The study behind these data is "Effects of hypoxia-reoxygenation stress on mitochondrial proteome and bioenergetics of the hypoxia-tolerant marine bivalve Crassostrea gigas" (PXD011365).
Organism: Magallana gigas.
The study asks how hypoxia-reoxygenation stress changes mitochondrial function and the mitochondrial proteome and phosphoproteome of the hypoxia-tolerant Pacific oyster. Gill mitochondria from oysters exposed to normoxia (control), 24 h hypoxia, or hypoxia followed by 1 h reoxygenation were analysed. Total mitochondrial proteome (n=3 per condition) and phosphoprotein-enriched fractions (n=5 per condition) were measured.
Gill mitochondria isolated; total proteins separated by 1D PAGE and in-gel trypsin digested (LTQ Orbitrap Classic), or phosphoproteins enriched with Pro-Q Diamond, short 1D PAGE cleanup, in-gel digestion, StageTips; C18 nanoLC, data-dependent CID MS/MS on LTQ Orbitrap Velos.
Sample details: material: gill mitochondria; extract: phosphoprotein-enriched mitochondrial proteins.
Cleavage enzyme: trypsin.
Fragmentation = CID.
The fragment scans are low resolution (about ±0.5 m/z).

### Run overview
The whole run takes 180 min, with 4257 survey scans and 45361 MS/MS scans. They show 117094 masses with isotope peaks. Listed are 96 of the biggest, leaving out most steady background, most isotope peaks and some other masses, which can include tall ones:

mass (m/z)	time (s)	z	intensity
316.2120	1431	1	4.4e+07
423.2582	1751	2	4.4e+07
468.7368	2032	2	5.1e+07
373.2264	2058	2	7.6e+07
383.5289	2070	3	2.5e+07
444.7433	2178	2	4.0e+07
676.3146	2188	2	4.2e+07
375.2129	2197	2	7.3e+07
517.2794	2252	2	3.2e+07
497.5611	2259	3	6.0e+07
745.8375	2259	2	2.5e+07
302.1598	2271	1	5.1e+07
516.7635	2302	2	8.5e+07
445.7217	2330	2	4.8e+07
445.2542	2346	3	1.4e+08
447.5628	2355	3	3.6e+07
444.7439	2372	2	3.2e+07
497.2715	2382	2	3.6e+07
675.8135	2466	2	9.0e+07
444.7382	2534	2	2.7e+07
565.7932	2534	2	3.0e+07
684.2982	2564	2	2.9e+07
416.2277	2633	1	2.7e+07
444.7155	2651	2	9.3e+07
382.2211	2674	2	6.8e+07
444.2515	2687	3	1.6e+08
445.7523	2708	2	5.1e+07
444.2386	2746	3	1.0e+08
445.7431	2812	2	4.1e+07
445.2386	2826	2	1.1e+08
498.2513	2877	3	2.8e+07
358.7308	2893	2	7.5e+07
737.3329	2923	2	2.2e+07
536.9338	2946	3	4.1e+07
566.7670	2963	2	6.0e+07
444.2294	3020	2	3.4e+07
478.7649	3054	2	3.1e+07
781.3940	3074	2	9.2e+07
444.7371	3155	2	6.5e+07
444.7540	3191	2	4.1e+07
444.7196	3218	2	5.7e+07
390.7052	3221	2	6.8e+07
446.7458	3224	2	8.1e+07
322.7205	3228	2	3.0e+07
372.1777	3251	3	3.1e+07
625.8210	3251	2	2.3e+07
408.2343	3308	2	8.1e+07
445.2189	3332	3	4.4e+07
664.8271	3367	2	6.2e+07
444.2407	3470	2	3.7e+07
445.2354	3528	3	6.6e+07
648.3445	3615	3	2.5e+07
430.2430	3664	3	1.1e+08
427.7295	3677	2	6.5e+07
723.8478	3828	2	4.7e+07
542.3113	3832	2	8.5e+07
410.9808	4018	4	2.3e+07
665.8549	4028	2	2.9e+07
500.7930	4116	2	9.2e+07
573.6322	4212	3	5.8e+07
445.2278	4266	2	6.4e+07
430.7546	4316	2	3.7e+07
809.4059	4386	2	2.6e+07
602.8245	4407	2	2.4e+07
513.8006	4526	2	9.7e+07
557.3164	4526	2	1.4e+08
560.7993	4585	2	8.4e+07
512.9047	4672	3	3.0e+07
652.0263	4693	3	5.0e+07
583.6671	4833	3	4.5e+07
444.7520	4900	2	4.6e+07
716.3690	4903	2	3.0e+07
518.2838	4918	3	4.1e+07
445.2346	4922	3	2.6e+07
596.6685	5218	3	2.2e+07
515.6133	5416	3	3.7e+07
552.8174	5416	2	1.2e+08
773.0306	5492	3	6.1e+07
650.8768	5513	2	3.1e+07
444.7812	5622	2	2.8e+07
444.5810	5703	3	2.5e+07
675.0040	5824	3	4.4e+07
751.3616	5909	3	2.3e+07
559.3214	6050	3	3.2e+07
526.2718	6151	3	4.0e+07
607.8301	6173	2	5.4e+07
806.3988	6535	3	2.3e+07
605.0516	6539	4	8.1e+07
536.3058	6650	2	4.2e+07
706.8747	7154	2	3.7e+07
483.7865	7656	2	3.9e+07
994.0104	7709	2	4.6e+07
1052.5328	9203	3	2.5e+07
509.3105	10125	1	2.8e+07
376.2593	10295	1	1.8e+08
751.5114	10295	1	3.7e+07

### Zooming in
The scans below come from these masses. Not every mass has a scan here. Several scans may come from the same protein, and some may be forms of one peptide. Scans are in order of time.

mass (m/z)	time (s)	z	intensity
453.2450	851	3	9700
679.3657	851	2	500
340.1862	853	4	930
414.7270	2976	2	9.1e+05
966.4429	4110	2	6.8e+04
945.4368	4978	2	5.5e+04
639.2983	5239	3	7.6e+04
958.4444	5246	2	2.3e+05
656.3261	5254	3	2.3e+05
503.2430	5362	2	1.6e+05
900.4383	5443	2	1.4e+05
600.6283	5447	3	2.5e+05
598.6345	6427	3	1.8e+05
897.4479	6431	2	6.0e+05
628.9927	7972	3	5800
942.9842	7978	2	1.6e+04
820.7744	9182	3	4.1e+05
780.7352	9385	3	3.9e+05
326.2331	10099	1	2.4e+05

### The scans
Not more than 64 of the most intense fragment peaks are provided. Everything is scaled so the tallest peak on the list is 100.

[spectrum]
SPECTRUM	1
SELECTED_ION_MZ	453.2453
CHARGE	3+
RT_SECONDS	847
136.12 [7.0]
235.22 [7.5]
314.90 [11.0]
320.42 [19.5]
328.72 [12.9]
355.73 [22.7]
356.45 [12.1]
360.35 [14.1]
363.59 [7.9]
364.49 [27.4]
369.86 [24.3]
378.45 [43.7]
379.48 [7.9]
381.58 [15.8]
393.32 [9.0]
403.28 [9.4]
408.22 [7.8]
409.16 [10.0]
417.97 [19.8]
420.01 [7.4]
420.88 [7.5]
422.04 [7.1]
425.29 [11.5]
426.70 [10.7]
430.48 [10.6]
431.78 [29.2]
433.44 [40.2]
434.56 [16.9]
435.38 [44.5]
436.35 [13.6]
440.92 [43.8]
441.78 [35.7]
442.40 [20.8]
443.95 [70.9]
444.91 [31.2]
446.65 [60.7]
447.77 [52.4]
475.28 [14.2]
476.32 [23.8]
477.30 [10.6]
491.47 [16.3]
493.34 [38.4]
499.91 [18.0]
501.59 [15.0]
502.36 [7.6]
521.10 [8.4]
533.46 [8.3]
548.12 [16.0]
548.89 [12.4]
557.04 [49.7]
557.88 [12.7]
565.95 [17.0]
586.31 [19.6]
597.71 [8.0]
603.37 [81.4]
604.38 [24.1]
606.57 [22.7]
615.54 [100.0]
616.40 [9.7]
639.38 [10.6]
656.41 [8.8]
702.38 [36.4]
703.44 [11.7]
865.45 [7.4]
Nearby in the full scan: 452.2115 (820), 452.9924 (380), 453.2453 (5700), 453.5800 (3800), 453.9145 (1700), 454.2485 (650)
Candidate: KVQHYVQDNVK
Confidence: 99%
Not ruled out: none
From: phosphoenolpyruvate carboxykinase (GTP) (A0A8W8KGD5, Magallana gigas)
Labelled peaks: 136.12 = Imm-Y, 328.72 = b5++, 356.45 = b3+, 360.35 = y3+, 378.45 = b6++, 433.44 = y7++, 442.40 = b7++, 475.28 = y4+, 476.32 = b4-NH3+, 493.34 = b4+, 499.91 = b8++, 557.04 = b9++, 565.95 = y9++, 603.37 = y5+, 604.38 = y5+ iso1, 606.57 = b10++ or y10-H2O++, 615.54 = y10++, 656.41 = b5+, 702.38 = y6+, 703.44 = y6+ iso1

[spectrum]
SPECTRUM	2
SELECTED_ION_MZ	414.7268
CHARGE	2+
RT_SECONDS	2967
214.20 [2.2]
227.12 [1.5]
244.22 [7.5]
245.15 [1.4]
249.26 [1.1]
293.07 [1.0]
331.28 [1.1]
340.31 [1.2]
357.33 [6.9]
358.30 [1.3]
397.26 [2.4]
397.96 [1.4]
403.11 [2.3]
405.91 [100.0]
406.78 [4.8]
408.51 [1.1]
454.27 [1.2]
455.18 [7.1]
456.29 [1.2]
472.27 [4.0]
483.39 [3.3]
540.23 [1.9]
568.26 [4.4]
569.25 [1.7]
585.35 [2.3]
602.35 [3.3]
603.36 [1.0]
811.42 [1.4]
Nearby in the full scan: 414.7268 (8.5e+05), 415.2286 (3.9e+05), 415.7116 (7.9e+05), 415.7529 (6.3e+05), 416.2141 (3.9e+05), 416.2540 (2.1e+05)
Candidate: QDLDLPK
Confidence: 95%
Not ruled out: none
From: phosphoenolpyruvate carboxykinase (GTP) (A0A8W8KGD5, Magallana gigas)
Labelled peaks: 405.91 = precursor-H2O++

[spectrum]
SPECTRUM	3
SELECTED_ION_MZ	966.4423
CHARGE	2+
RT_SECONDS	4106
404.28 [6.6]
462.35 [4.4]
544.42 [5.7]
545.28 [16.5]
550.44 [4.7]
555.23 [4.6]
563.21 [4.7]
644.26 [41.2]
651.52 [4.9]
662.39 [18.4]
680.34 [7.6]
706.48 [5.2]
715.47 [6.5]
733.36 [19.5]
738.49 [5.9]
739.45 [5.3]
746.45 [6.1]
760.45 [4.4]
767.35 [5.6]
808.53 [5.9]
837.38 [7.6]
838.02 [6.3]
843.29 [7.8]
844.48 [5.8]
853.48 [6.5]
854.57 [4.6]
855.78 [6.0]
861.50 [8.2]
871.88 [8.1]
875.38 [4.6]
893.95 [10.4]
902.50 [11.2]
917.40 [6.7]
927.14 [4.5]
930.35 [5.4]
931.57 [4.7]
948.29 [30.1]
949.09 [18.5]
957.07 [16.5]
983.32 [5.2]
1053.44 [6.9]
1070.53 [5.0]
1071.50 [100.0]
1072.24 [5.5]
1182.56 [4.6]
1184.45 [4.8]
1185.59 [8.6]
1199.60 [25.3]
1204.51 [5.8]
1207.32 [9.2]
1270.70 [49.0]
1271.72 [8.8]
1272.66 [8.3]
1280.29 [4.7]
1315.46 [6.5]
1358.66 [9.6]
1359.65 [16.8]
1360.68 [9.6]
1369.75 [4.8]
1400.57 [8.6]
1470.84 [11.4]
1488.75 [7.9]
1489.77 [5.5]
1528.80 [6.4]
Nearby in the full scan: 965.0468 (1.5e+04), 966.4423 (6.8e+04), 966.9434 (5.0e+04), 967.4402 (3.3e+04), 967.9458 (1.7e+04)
Candidate: (ac)-M(ox)NSATVAQPVEDVQGDGR
Confidence: 99%
Not ruled out: none
From: Platelet-activating factor acetylhydrolase IB subunit beta (CGI_10028126, K1QNQ0, Magallana gigas)
Labelled peaks: 404.28 = y4+, 462.35 = b4+, 545.28 = b5-H2O+, 563.21 = b5+, 644.26 = b6-H2O+, 662.39 = b6+, 715.47 = b7-H2O+, 733.36 = b7+, 746.45 = y7+, 861.50 = b8+, 871.88 = y17++, 875.38 = y8+, 1071.50 = y10+, 1182.56 = y11-NH3+, 1199.60 = y11+, 1270.70 = y12+, 1271.72 = y12+ iso1, 1369.75 = y13+, 1400.57 = b13+, 1470.84 = y14+, 1528.80 = b14+

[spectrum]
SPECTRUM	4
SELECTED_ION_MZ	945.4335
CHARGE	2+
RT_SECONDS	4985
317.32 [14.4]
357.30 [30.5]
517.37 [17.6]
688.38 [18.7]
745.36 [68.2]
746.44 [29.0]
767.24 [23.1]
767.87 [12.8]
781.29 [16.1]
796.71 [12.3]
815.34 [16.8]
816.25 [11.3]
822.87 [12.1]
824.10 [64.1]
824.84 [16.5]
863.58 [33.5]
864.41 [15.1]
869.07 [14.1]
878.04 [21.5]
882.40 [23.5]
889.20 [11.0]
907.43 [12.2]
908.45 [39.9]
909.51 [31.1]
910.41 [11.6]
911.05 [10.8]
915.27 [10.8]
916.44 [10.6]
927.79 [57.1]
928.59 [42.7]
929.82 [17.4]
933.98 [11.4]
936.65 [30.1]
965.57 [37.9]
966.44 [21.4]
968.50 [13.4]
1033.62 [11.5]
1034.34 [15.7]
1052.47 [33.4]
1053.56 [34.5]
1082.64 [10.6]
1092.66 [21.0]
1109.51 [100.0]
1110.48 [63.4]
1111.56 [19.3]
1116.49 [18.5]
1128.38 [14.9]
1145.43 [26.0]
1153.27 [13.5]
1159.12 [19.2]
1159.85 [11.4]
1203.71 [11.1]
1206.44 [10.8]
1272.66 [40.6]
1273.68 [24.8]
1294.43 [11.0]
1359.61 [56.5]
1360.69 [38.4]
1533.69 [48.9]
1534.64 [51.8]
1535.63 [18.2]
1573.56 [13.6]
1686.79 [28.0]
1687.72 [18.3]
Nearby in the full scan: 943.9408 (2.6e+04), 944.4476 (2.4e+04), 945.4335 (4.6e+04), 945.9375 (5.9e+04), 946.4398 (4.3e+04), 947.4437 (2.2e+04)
Candidate: NEIC(pam)SYGSGYGGNSLLGK
Confidence: 90%
Not ruled out: none
From: phosphoenolpyruvate carboxykinase (GTP) (A0A8W8KGD5, Magallana gigas)
Labelled peaks: 317.32 = y3+, 357.30 = b3+, 517.37 = y5+, 688.38 = y7+, 745.36 = y8+, 746.44 = y8+ iso1, 767.24 = y15++, 781.29 = b6+, 824.10 = y16++, 907.43 = b8-H2O+, 908.45 = y9+, 936.65 = precursor-H2O++, 965.57 = y10+, 966.44 = y10+ iso1, 1052.47 = y11+, 1109.51 = y12+, 1110.48 = y12+ iso1, 1128.38 = b10-NH3+, 1145.43 = b10+, 1272.66 = y13+, 1273.68 = y13+ iso1, 1359.61 = y14+, 1360.69 = y14+ iso1, 1533.69 = y15+, 1534.64 = y15+ iso1, 1573.56 = b15+, 1686.79 = b16+, 1687.72 = b16+ iso1

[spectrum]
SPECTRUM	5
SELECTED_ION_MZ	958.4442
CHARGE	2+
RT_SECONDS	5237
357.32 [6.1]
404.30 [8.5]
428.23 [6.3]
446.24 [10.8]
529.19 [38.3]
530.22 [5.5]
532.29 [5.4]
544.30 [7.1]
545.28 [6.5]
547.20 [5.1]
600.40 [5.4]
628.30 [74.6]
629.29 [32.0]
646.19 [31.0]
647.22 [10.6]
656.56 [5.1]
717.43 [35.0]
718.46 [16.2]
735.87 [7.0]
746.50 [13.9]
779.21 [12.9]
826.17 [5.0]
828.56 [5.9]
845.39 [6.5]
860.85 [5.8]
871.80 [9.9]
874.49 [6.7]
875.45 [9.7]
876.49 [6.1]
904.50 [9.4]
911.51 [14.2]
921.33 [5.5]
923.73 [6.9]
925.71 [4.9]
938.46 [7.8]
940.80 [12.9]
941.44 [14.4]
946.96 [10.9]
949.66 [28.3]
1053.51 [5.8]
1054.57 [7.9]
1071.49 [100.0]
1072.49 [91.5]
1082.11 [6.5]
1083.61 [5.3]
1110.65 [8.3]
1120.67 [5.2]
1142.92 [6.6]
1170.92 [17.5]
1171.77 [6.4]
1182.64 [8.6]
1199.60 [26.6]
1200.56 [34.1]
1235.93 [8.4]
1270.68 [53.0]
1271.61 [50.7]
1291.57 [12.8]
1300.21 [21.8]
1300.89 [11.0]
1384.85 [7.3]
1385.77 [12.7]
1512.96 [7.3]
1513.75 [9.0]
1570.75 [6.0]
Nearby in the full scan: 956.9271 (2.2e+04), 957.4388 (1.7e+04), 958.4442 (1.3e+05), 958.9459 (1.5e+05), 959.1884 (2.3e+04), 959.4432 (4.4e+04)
Relative to scan 3, this peptide measures about 16.00 Da lighter. The peaks in common include that scan's y4+, y7+, y8+, y10+, y11+ and y12+. Shifted by that mass: that scan's b4+ to 446.24, b5+ to 547.20, b6+ to 646.19, b7+ to 717.43, b8+ to 845.39.
Candidate: (ac)-MNSATVAQPVEDVQGDGR
Confidence: 99%
Not ruled out: none
From: Platelet-activating factor acetylhydrolase IB subunit beta (CGI_10028126, K1QNQ0, Magallana gigas)
Labelled peaks: 357.32 = b3-H2O+, 404.30 = y4+, 428.23 = b4-H2O+, 446.24 = b4+, 529.19 = b5-H2O+, 532.29 = y5+, 547.20 = b5+, 600.40 = y11++, 628.30 = b6-H2O+, 629.29 = b6-H2O+ iso1, 646.19 = b6+, 647.22 = b6+ iso1, 717.43 = b7+, 718.46 = b7+ iso1, 735.87 = y14++, 746.50 = y7+, 828.56 = b8-NH3+, 845.39 = b8+, 875.45 = y8+, 876.49 = y8+ iso1, 949.66 = precursor-H2O++, 1053.51 = y10-H2O+, 1054.57 = y10-NH3+, 1071.49 = y10+, 1182.64 = y11-NH3+, 1199.60 = y11+, 1270.68 = y12+, 1271.61 = y12+ iso1, 1384.85 = b13+, 1512.96 = b14+

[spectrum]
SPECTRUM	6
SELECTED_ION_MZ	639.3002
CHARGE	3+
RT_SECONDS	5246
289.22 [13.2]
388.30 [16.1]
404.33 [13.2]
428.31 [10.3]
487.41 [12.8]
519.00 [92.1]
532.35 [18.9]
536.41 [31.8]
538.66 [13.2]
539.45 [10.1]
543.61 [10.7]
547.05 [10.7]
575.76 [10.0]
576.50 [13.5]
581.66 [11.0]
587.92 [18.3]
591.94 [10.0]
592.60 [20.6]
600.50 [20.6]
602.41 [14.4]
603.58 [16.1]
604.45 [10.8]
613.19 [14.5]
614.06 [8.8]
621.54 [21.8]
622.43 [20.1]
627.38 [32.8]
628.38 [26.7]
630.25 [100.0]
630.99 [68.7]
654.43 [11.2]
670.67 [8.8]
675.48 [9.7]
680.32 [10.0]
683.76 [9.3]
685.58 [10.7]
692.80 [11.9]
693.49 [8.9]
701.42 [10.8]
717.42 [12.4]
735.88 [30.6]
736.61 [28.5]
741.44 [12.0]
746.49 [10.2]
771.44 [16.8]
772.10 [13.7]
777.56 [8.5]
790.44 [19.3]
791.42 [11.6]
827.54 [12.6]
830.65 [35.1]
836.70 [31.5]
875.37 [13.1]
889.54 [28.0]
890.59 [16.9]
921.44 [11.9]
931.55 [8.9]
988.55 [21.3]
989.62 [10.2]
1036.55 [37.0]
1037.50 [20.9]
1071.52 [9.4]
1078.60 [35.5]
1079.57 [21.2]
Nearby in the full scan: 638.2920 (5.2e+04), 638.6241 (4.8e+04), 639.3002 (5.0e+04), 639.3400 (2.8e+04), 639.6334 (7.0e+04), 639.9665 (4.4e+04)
Same neutral mass as scan 5, in a different charge state and at about the same time. Recurring here: scan 5's b7+, y4+, y5+, y7+, y8+, y10+, y11++ and y14++.
Candidate: (ac)-MNSATVAQPVEDVQGDGR
Confidence: 99%
Not ruled out: none
From: Platelet-activating factor acetylhydrolase IB subunit beta (CGI_10028126, K1QNQ0, Magallana gigas)
Labelled peaks: 404.33 = y4+, 532.35 = y5+, 536.41 = y10++, 600.50 = y11++, 630.99 = y6+, 685.58 = y13++, 692.80 = b13++, 717.42 = b7+, 735.88 = y14++, 746.49 = y7+, 771.44 = y15++, 875.37 = y8+, 1071.52 = y10+

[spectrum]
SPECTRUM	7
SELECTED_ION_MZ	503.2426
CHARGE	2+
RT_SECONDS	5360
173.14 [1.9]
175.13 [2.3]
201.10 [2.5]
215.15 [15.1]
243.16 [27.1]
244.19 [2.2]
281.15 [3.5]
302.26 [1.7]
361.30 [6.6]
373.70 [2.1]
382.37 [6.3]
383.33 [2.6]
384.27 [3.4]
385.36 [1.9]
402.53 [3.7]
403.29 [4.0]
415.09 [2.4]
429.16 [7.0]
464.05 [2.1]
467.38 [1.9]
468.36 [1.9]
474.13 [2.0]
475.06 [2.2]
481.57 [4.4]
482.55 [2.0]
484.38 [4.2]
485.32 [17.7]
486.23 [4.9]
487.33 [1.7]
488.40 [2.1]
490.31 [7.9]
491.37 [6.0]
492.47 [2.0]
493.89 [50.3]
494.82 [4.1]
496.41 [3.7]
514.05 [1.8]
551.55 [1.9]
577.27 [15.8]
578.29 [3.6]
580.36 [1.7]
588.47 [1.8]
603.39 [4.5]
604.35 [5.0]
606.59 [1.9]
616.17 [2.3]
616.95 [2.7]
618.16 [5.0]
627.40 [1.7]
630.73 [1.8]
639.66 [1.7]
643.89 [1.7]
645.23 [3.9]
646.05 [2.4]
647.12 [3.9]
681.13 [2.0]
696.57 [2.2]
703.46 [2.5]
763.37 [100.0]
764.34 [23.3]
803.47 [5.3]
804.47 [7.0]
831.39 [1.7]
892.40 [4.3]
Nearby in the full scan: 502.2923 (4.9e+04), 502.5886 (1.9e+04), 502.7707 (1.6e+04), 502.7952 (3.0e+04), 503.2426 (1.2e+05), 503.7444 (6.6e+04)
Candidate: IEWSEWR
Confidence: 99%
Not ruled out: none
From: Calcium-binding mitochondrial carrier protein SCaMC-2 (CGI_10017741, K1QR48, Magallana gigas)
Labelled peaks: 175.13 = y1+, 215.15 = a2+, 243.16 = b2+, 361.30 = y2+, 429.16 = b3+, 490.31 = y3+, 493.89 = precursor-H2O++, 577.27 = y4+, 578.29 = y4+ iso1, 645.23 = b5+, 763.37 = y5+, 764.34 = y5+ iso1, 831.39 = b6+, 892.40 = y6+

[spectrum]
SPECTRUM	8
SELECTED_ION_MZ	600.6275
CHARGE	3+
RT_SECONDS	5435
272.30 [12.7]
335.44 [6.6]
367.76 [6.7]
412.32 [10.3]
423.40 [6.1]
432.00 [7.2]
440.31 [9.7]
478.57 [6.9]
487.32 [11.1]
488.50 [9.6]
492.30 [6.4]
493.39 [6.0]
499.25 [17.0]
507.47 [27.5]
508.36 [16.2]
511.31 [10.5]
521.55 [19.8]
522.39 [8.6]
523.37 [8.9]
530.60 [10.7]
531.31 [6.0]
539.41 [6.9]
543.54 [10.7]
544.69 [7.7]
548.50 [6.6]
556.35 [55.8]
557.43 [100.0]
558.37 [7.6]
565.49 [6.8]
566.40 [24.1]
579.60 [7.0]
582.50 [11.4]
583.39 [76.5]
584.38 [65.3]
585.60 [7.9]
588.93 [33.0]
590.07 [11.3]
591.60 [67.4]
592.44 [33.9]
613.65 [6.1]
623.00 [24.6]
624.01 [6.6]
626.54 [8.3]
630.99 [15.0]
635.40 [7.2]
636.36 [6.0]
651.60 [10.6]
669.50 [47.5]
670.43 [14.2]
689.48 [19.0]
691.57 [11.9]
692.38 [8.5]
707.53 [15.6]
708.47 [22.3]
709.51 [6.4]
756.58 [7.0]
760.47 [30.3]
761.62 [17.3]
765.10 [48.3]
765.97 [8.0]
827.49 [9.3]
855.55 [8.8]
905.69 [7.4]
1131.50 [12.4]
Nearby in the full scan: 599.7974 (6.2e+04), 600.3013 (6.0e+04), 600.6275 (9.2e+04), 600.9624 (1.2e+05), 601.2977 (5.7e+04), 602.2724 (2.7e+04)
Candidate: VNGEDC(cam)AVQSAIGNLPR
Confidence: 90%
Not ruled out: none
From: phosphoenolpyruvate carboxykinase (GTP) (A0A8W8KGD5, Magallana gigas)
Labelled peaks: 272.30 = y2+, 335.44 = y6++, 423.40 = b8++, 487.32 = b9++ or a5+, 499.25 = y4+, 530.60 = b10++, 539.41 = y5-NH3+, 556.35 = y5+, 557.43 = b11-H2O++, 566.40 = b11++, 623.00 = b12++, 651.60 = b13++, 669.50 = y6+, 670.43 = y6+ iso1, 708.47 = b14++, 765.10 = b15++, 827.49 = y8+, 1131.50 = b11+

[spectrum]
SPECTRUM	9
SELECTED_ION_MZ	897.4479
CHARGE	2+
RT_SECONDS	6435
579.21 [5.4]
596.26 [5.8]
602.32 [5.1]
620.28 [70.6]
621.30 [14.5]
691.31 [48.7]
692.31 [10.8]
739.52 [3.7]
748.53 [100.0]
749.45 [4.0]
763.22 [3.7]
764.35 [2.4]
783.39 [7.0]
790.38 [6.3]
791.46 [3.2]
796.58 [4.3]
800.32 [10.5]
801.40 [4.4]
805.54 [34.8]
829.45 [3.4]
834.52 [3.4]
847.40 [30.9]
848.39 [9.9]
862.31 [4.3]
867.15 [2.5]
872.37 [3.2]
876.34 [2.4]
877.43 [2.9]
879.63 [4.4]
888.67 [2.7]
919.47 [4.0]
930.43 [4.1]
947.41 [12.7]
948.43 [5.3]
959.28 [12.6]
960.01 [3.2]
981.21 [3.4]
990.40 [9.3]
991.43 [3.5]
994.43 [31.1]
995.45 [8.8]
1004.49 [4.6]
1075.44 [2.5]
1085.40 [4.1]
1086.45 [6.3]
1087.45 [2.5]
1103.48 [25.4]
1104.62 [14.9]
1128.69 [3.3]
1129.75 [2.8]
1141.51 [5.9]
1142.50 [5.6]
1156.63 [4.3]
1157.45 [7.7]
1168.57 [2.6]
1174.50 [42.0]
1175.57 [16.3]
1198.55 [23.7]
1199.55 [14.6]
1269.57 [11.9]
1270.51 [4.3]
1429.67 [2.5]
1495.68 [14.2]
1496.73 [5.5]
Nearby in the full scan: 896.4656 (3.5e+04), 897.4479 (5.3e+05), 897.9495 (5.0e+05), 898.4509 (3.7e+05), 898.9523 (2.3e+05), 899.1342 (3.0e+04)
Candidate: AINPEAGFFGVAPGTSMK
Confidence: 99%
Not ruled out: none
From: phosphoenolpyruvate carboxykinase (GTP) (A0A8W8KGD5, Magallana gigas)
Labelled peaks: 579.21 = b6-NH3+, 596.26 = b6+, 602.32 = y6-H2O+, 620.28 = y6+, 621.30 = y6+ iso1, 691.31 = y7+, 692.31 = y7+ iso1, 748.53 = y15++, 783.39 = b8-NH3+, 790.38 = y8+, 791.46 = y8+ iso1, 800.32 = b8+, 801.40 = b8+ iso1, 805.54 = y16++, 829.45 = y9-H2O+, 847.40 = y9+, 848.39 = y9+ iso1, 930.43 = b9-NH3+, 947.41 = b9+, 948.43 = b9+ iso1, 994.43 = y10+, 995.45 = y10+ iso1, 1004.49 = b10+, 1085.40 = b11-H2O+, 1086.45 = b11-NH3+, 1087.45 = b11-NH3+ iso1, 1103.48 = b11+, 1104.62 = b11+ iso1, 1141.51 = y11+, 1156.63 = b12-H2O+, 1157.45 = b12-NH3+, 1174.50 = b12+, 1175.57 = b12+ iso1, 1198.55 = y12+, 1199.55 = y12+ iso1, 1269.57 = y13+, 1270.51 = y13+ iso1, 1429.67 = b15+, 1495.68 = y15+, 1496.73 = y15+ iso1

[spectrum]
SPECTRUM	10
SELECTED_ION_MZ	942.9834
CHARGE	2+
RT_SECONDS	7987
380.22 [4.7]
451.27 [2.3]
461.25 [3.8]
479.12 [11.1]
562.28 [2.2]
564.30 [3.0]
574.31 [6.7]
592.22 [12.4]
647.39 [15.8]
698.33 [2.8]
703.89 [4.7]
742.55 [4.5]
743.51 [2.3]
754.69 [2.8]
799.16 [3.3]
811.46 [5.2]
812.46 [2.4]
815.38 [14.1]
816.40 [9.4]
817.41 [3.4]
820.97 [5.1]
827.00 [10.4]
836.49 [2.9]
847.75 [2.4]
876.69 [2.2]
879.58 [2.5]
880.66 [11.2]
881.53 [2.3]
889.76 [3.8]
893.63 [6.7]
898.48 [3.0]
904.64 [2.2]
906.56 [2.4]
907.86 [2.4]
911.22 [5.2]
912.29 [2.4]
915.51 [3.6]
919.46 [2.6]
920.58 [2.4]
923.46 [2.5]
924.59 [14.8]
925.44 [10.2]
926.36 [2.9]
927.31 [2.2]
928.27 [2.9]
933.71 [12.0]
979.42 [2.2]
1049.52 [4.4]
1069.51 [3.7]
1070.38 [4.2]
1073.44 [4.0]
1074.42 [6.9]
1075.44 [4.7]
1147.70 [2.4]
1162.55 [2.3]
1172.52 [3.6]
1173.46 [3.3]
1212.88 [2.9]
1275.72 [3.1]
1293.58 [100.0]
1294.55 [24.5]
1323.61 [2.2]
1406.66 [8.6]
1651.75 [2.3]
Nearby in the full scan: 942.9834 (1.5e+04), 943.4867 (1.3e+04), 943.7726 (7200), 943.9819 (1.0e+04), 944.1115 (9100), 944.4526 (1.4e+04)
Candidate: TMFVIPFSM(ox)GPVGSALSK
Confidence: 99%
Not ruled out: none
From: phosphoenolpyruvate carboxykinase (GTP) (A0A8W8KGD5, Magallana gigas)
Labelled peaks: 380.22 = b3+, 451.27 = a4+, 461.25 = b4-H2O+, 479.12 = b4+, 562.28 = y6+, 564.30 = a5+, 574.31 = b5-H2O+, 592.22 = b5+, 647.39 = y13++, 703.89 = y14++, 815.38 = y9+, 816.40 = y9+ iso1, 827.00 = y16++, 836.49 = b7+, 923.46 = b8+, 933.71 = precursor-H2O++, 1049.52 = y11+, 1070.38 = b9+, 1293.58 = y13+, 1294.55 = y13+ iso1, 1323.61 = b12+, 1406.66 = y14+, 1651.75 = b16+

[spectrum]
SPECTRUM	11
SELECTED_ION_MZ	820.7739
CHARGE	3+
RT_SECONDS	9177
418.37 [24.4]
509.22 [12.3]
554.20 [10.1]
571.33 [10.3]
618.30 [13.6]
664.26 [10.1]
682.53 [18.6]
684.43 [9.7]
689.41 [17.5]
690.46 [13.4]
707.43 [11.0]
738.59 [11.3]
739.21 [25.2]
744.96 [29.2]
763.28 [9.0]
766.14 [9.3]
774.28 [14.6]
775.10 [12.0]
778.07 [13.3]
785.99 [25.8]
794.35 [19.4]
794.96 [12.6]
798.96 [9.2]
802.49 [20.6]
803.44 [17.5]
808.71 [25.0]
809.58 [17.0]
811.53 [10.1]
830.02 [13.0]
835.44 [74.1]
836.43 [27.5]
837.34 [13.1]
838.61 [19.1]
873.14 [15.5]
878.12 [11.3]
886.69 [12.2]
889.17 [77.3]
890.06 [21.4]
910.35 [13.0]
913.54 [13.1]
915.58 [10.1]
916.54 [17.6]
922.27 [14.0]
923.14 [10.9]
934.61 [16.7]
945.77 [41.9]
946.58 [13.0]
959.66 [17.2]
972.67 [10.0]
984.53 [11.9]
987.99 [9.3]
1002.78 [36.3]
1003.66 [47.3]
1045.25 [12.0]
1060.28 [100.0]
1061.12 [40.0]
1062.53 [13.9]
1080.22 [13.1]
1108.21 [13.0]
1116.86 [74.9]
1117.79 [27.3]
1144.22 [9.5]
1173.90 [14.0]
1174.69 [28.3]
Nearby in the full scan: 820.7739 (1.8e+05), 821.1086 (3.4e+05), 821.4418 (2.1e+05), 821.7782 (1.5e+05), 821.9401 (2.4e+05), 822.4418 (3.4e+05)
Candidate: IDINDLTQALSTLQVPQTPGHAK
Confidence: 99%
Not ruled out: none
From: Calcium-binding mitochondrial carrier protein SCaMC-2 (CGI_10017741, K1QR48, Magallana gigas)
Labelled peaks: 509.22 = y5+, 554.20 = b5-NH3+, 571.33 = b5+, 682.53 = y13++, 684.43 = b6+, 835.44 = y8+, 836.43 = y8+ iso1, 838.61 = y16++, 889.17 = y17++, 913.54 = b8+, 916.54 = y9-H2O+, 934.61 = y9+, 945.77 = y18++, 984.53 = b9+, 1002.78 = y19++, 1060.28 = y20++, 1062.53 = y10+, 1116.86 = y21++

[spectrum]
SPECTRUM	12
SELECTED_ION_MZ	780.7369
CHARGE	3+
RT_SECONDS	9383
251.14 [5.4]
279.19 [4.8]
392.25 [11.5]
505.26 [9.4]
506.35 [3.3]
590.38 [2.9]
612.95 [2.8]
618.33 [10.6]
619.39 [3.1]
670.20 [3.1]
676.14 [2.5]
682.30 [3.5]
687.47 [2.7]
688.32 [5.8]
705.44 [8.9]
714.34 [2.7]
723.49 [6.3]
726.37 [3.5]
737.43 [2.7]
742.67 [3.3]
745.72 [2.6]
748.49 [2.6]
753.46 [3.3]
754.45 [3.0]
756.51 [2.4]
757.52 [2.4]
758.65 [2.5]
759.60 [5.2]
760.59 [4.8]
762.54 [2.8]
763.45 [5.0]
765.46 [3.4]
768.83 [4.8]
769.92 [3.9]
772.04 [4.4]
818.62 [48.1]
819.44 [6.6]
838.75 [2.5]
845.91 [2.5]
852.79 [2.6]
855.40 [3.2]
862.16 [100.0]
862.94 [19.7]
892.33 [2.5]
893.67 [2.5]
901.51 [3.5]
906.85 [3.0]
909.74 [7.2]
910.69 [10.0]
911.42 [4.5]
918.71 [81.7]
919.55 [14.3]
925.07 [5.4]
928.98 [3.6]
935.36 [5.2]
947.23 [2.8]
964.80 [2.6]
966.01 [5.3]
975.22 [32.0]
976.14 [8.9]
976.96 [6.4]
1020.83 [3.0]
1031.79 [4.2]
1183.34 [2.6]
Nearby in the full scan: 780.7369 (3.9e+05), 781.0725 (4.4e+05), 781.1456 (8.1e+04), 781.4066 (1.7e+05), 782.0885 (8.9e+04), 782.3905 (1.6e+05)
Candidate: DYLLLSPSQNIDEILQHWR
Confidence: 90%
Not ruled out: none
From: Calcium-binding mitochondrial carrier protein SCaMC-2 (CGI_10017741, K1QR48, Magallana gigas)
Labelled peaks: 251.14 = a2+, 279.19 = b2+, 392.25 = b3+, 505.26 = b4+, 506.35 = b4+ iso1, 618.33 = b5+, 619.39 = b5+ iso1, 705.44 = b6+, 726.37 = y11++, 818.62 = y13++, 862.16 = y14++, 918.71 = y15++, 975.22 = y16++, 1031.79 = y17++

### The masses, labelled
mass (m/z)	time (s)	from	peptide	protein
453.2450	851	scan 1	KVQHYVQDNVK	phosphoenolpyruvate carboxykinase (GTP) (A0A8W8KGD5)
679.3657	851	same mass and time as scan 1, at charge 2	KVQHYVQDNVK	phosphoenolpyruvate carboxykinase (GTP) (A0A8W8KGD5)
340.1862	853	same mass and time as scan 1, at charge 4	KVQHYVQDNVK	phosphoenolpyruvate carboxykinase (GTP) (A0A8W8KGD5)
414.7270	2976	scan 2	QDLDLPK	phosphoenolpyruvate carboxykinase (GTP) (A0A8W8KGD5)
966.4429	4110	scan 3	(ac)-M(ox)NSATVAQPVEDVQGDGR	Platelet-activating factor acetylhydrolase IB subunit beta (K1QNQ0)
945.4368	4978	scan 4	NEIC(pam)SYGSGYGGNSLLGK	phosphoenolpyruvate carboxykinase (GTP) (A0A8W8KGD5)
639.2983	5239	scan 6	(ac)-MNSATVAQPVEDVQGDGR	Platelet-activating factor acetylhydrolase IB subunit beta (K1QNQ0)
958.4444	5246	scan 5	(ac)-MNSATVAQPVEDVQGDGR	Platelet-activating factor acetylhydrolase IB subunit beta (K1QNQ0)
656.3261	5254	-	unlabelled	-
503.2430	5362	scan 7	IEWSEWR	Calcium-binding mitochondrial carrier protein SCaMC-2 (K1QR48)
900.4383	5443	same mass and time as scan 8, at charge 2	VNGEDC(cam)AVQSAIGNLPR	phosphoenolpyruvate carboxykinase (GTP) (A0A8W8KGD5)
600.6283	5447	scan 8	VNGEDC(cam)AVQSAIGNLPR	phosphoenolpyruvate carboxykinase (GTP) (A0A8W8KGD5)
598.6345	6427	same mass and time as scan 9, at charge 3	AINPEAGFFGVAPGTSMK	phosphoenolpyruvate carboxykinase (GTP) (A0A8W8KGD5)
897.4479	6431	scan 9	AINPEAGFFGVAPGTSMK	phosphoenolpyruvate carboxykinase (GTP) (A0A8W8KGD5)
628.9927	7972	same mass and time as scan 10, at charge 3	TMFVIPFSM(ox)GPVGSALSK	phosphoenolpyruvate carboxykinase (GTP) (A0A8W8KGD5)
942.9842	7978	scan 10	TMFVIPFSM(ox)GPVGSALSK	phosphoenolpyruvate carboxykinase (GTP) (A0A8W8KGD5)
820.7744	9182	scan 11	IDINDLTQALSTLQVPQTPGHAK	Calcium-binding mitochondrial carrier protein SCaMC-2 (K1QR48)
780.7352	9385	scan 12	DYLLLSPSQNIDEILQHWR	Calcium-binding mitochondrial carrier protein SCaMC-2 (K1QR48)
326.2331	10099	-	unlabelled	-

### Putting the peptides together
- Scans 1, 2, 4, 8, 9 and 10: 6 peptides of phosphoenolpyruvate carboxykinase (GTP) (A0A8W8KGD5, Magallana gigas). These scans cover residues 61-71, 174-191, 262-279, 361-378, 541-547 and 581-597 of its 660 residues.
- Scans 7, 11 and 12: 3 peptides of Calcium-binding mitochondrial carrier protein SCaMC-2 (CGI_10017741, K1QR48, Magallana gigas). These scans cover residues 32-54 and 135-160 of its 464 residues.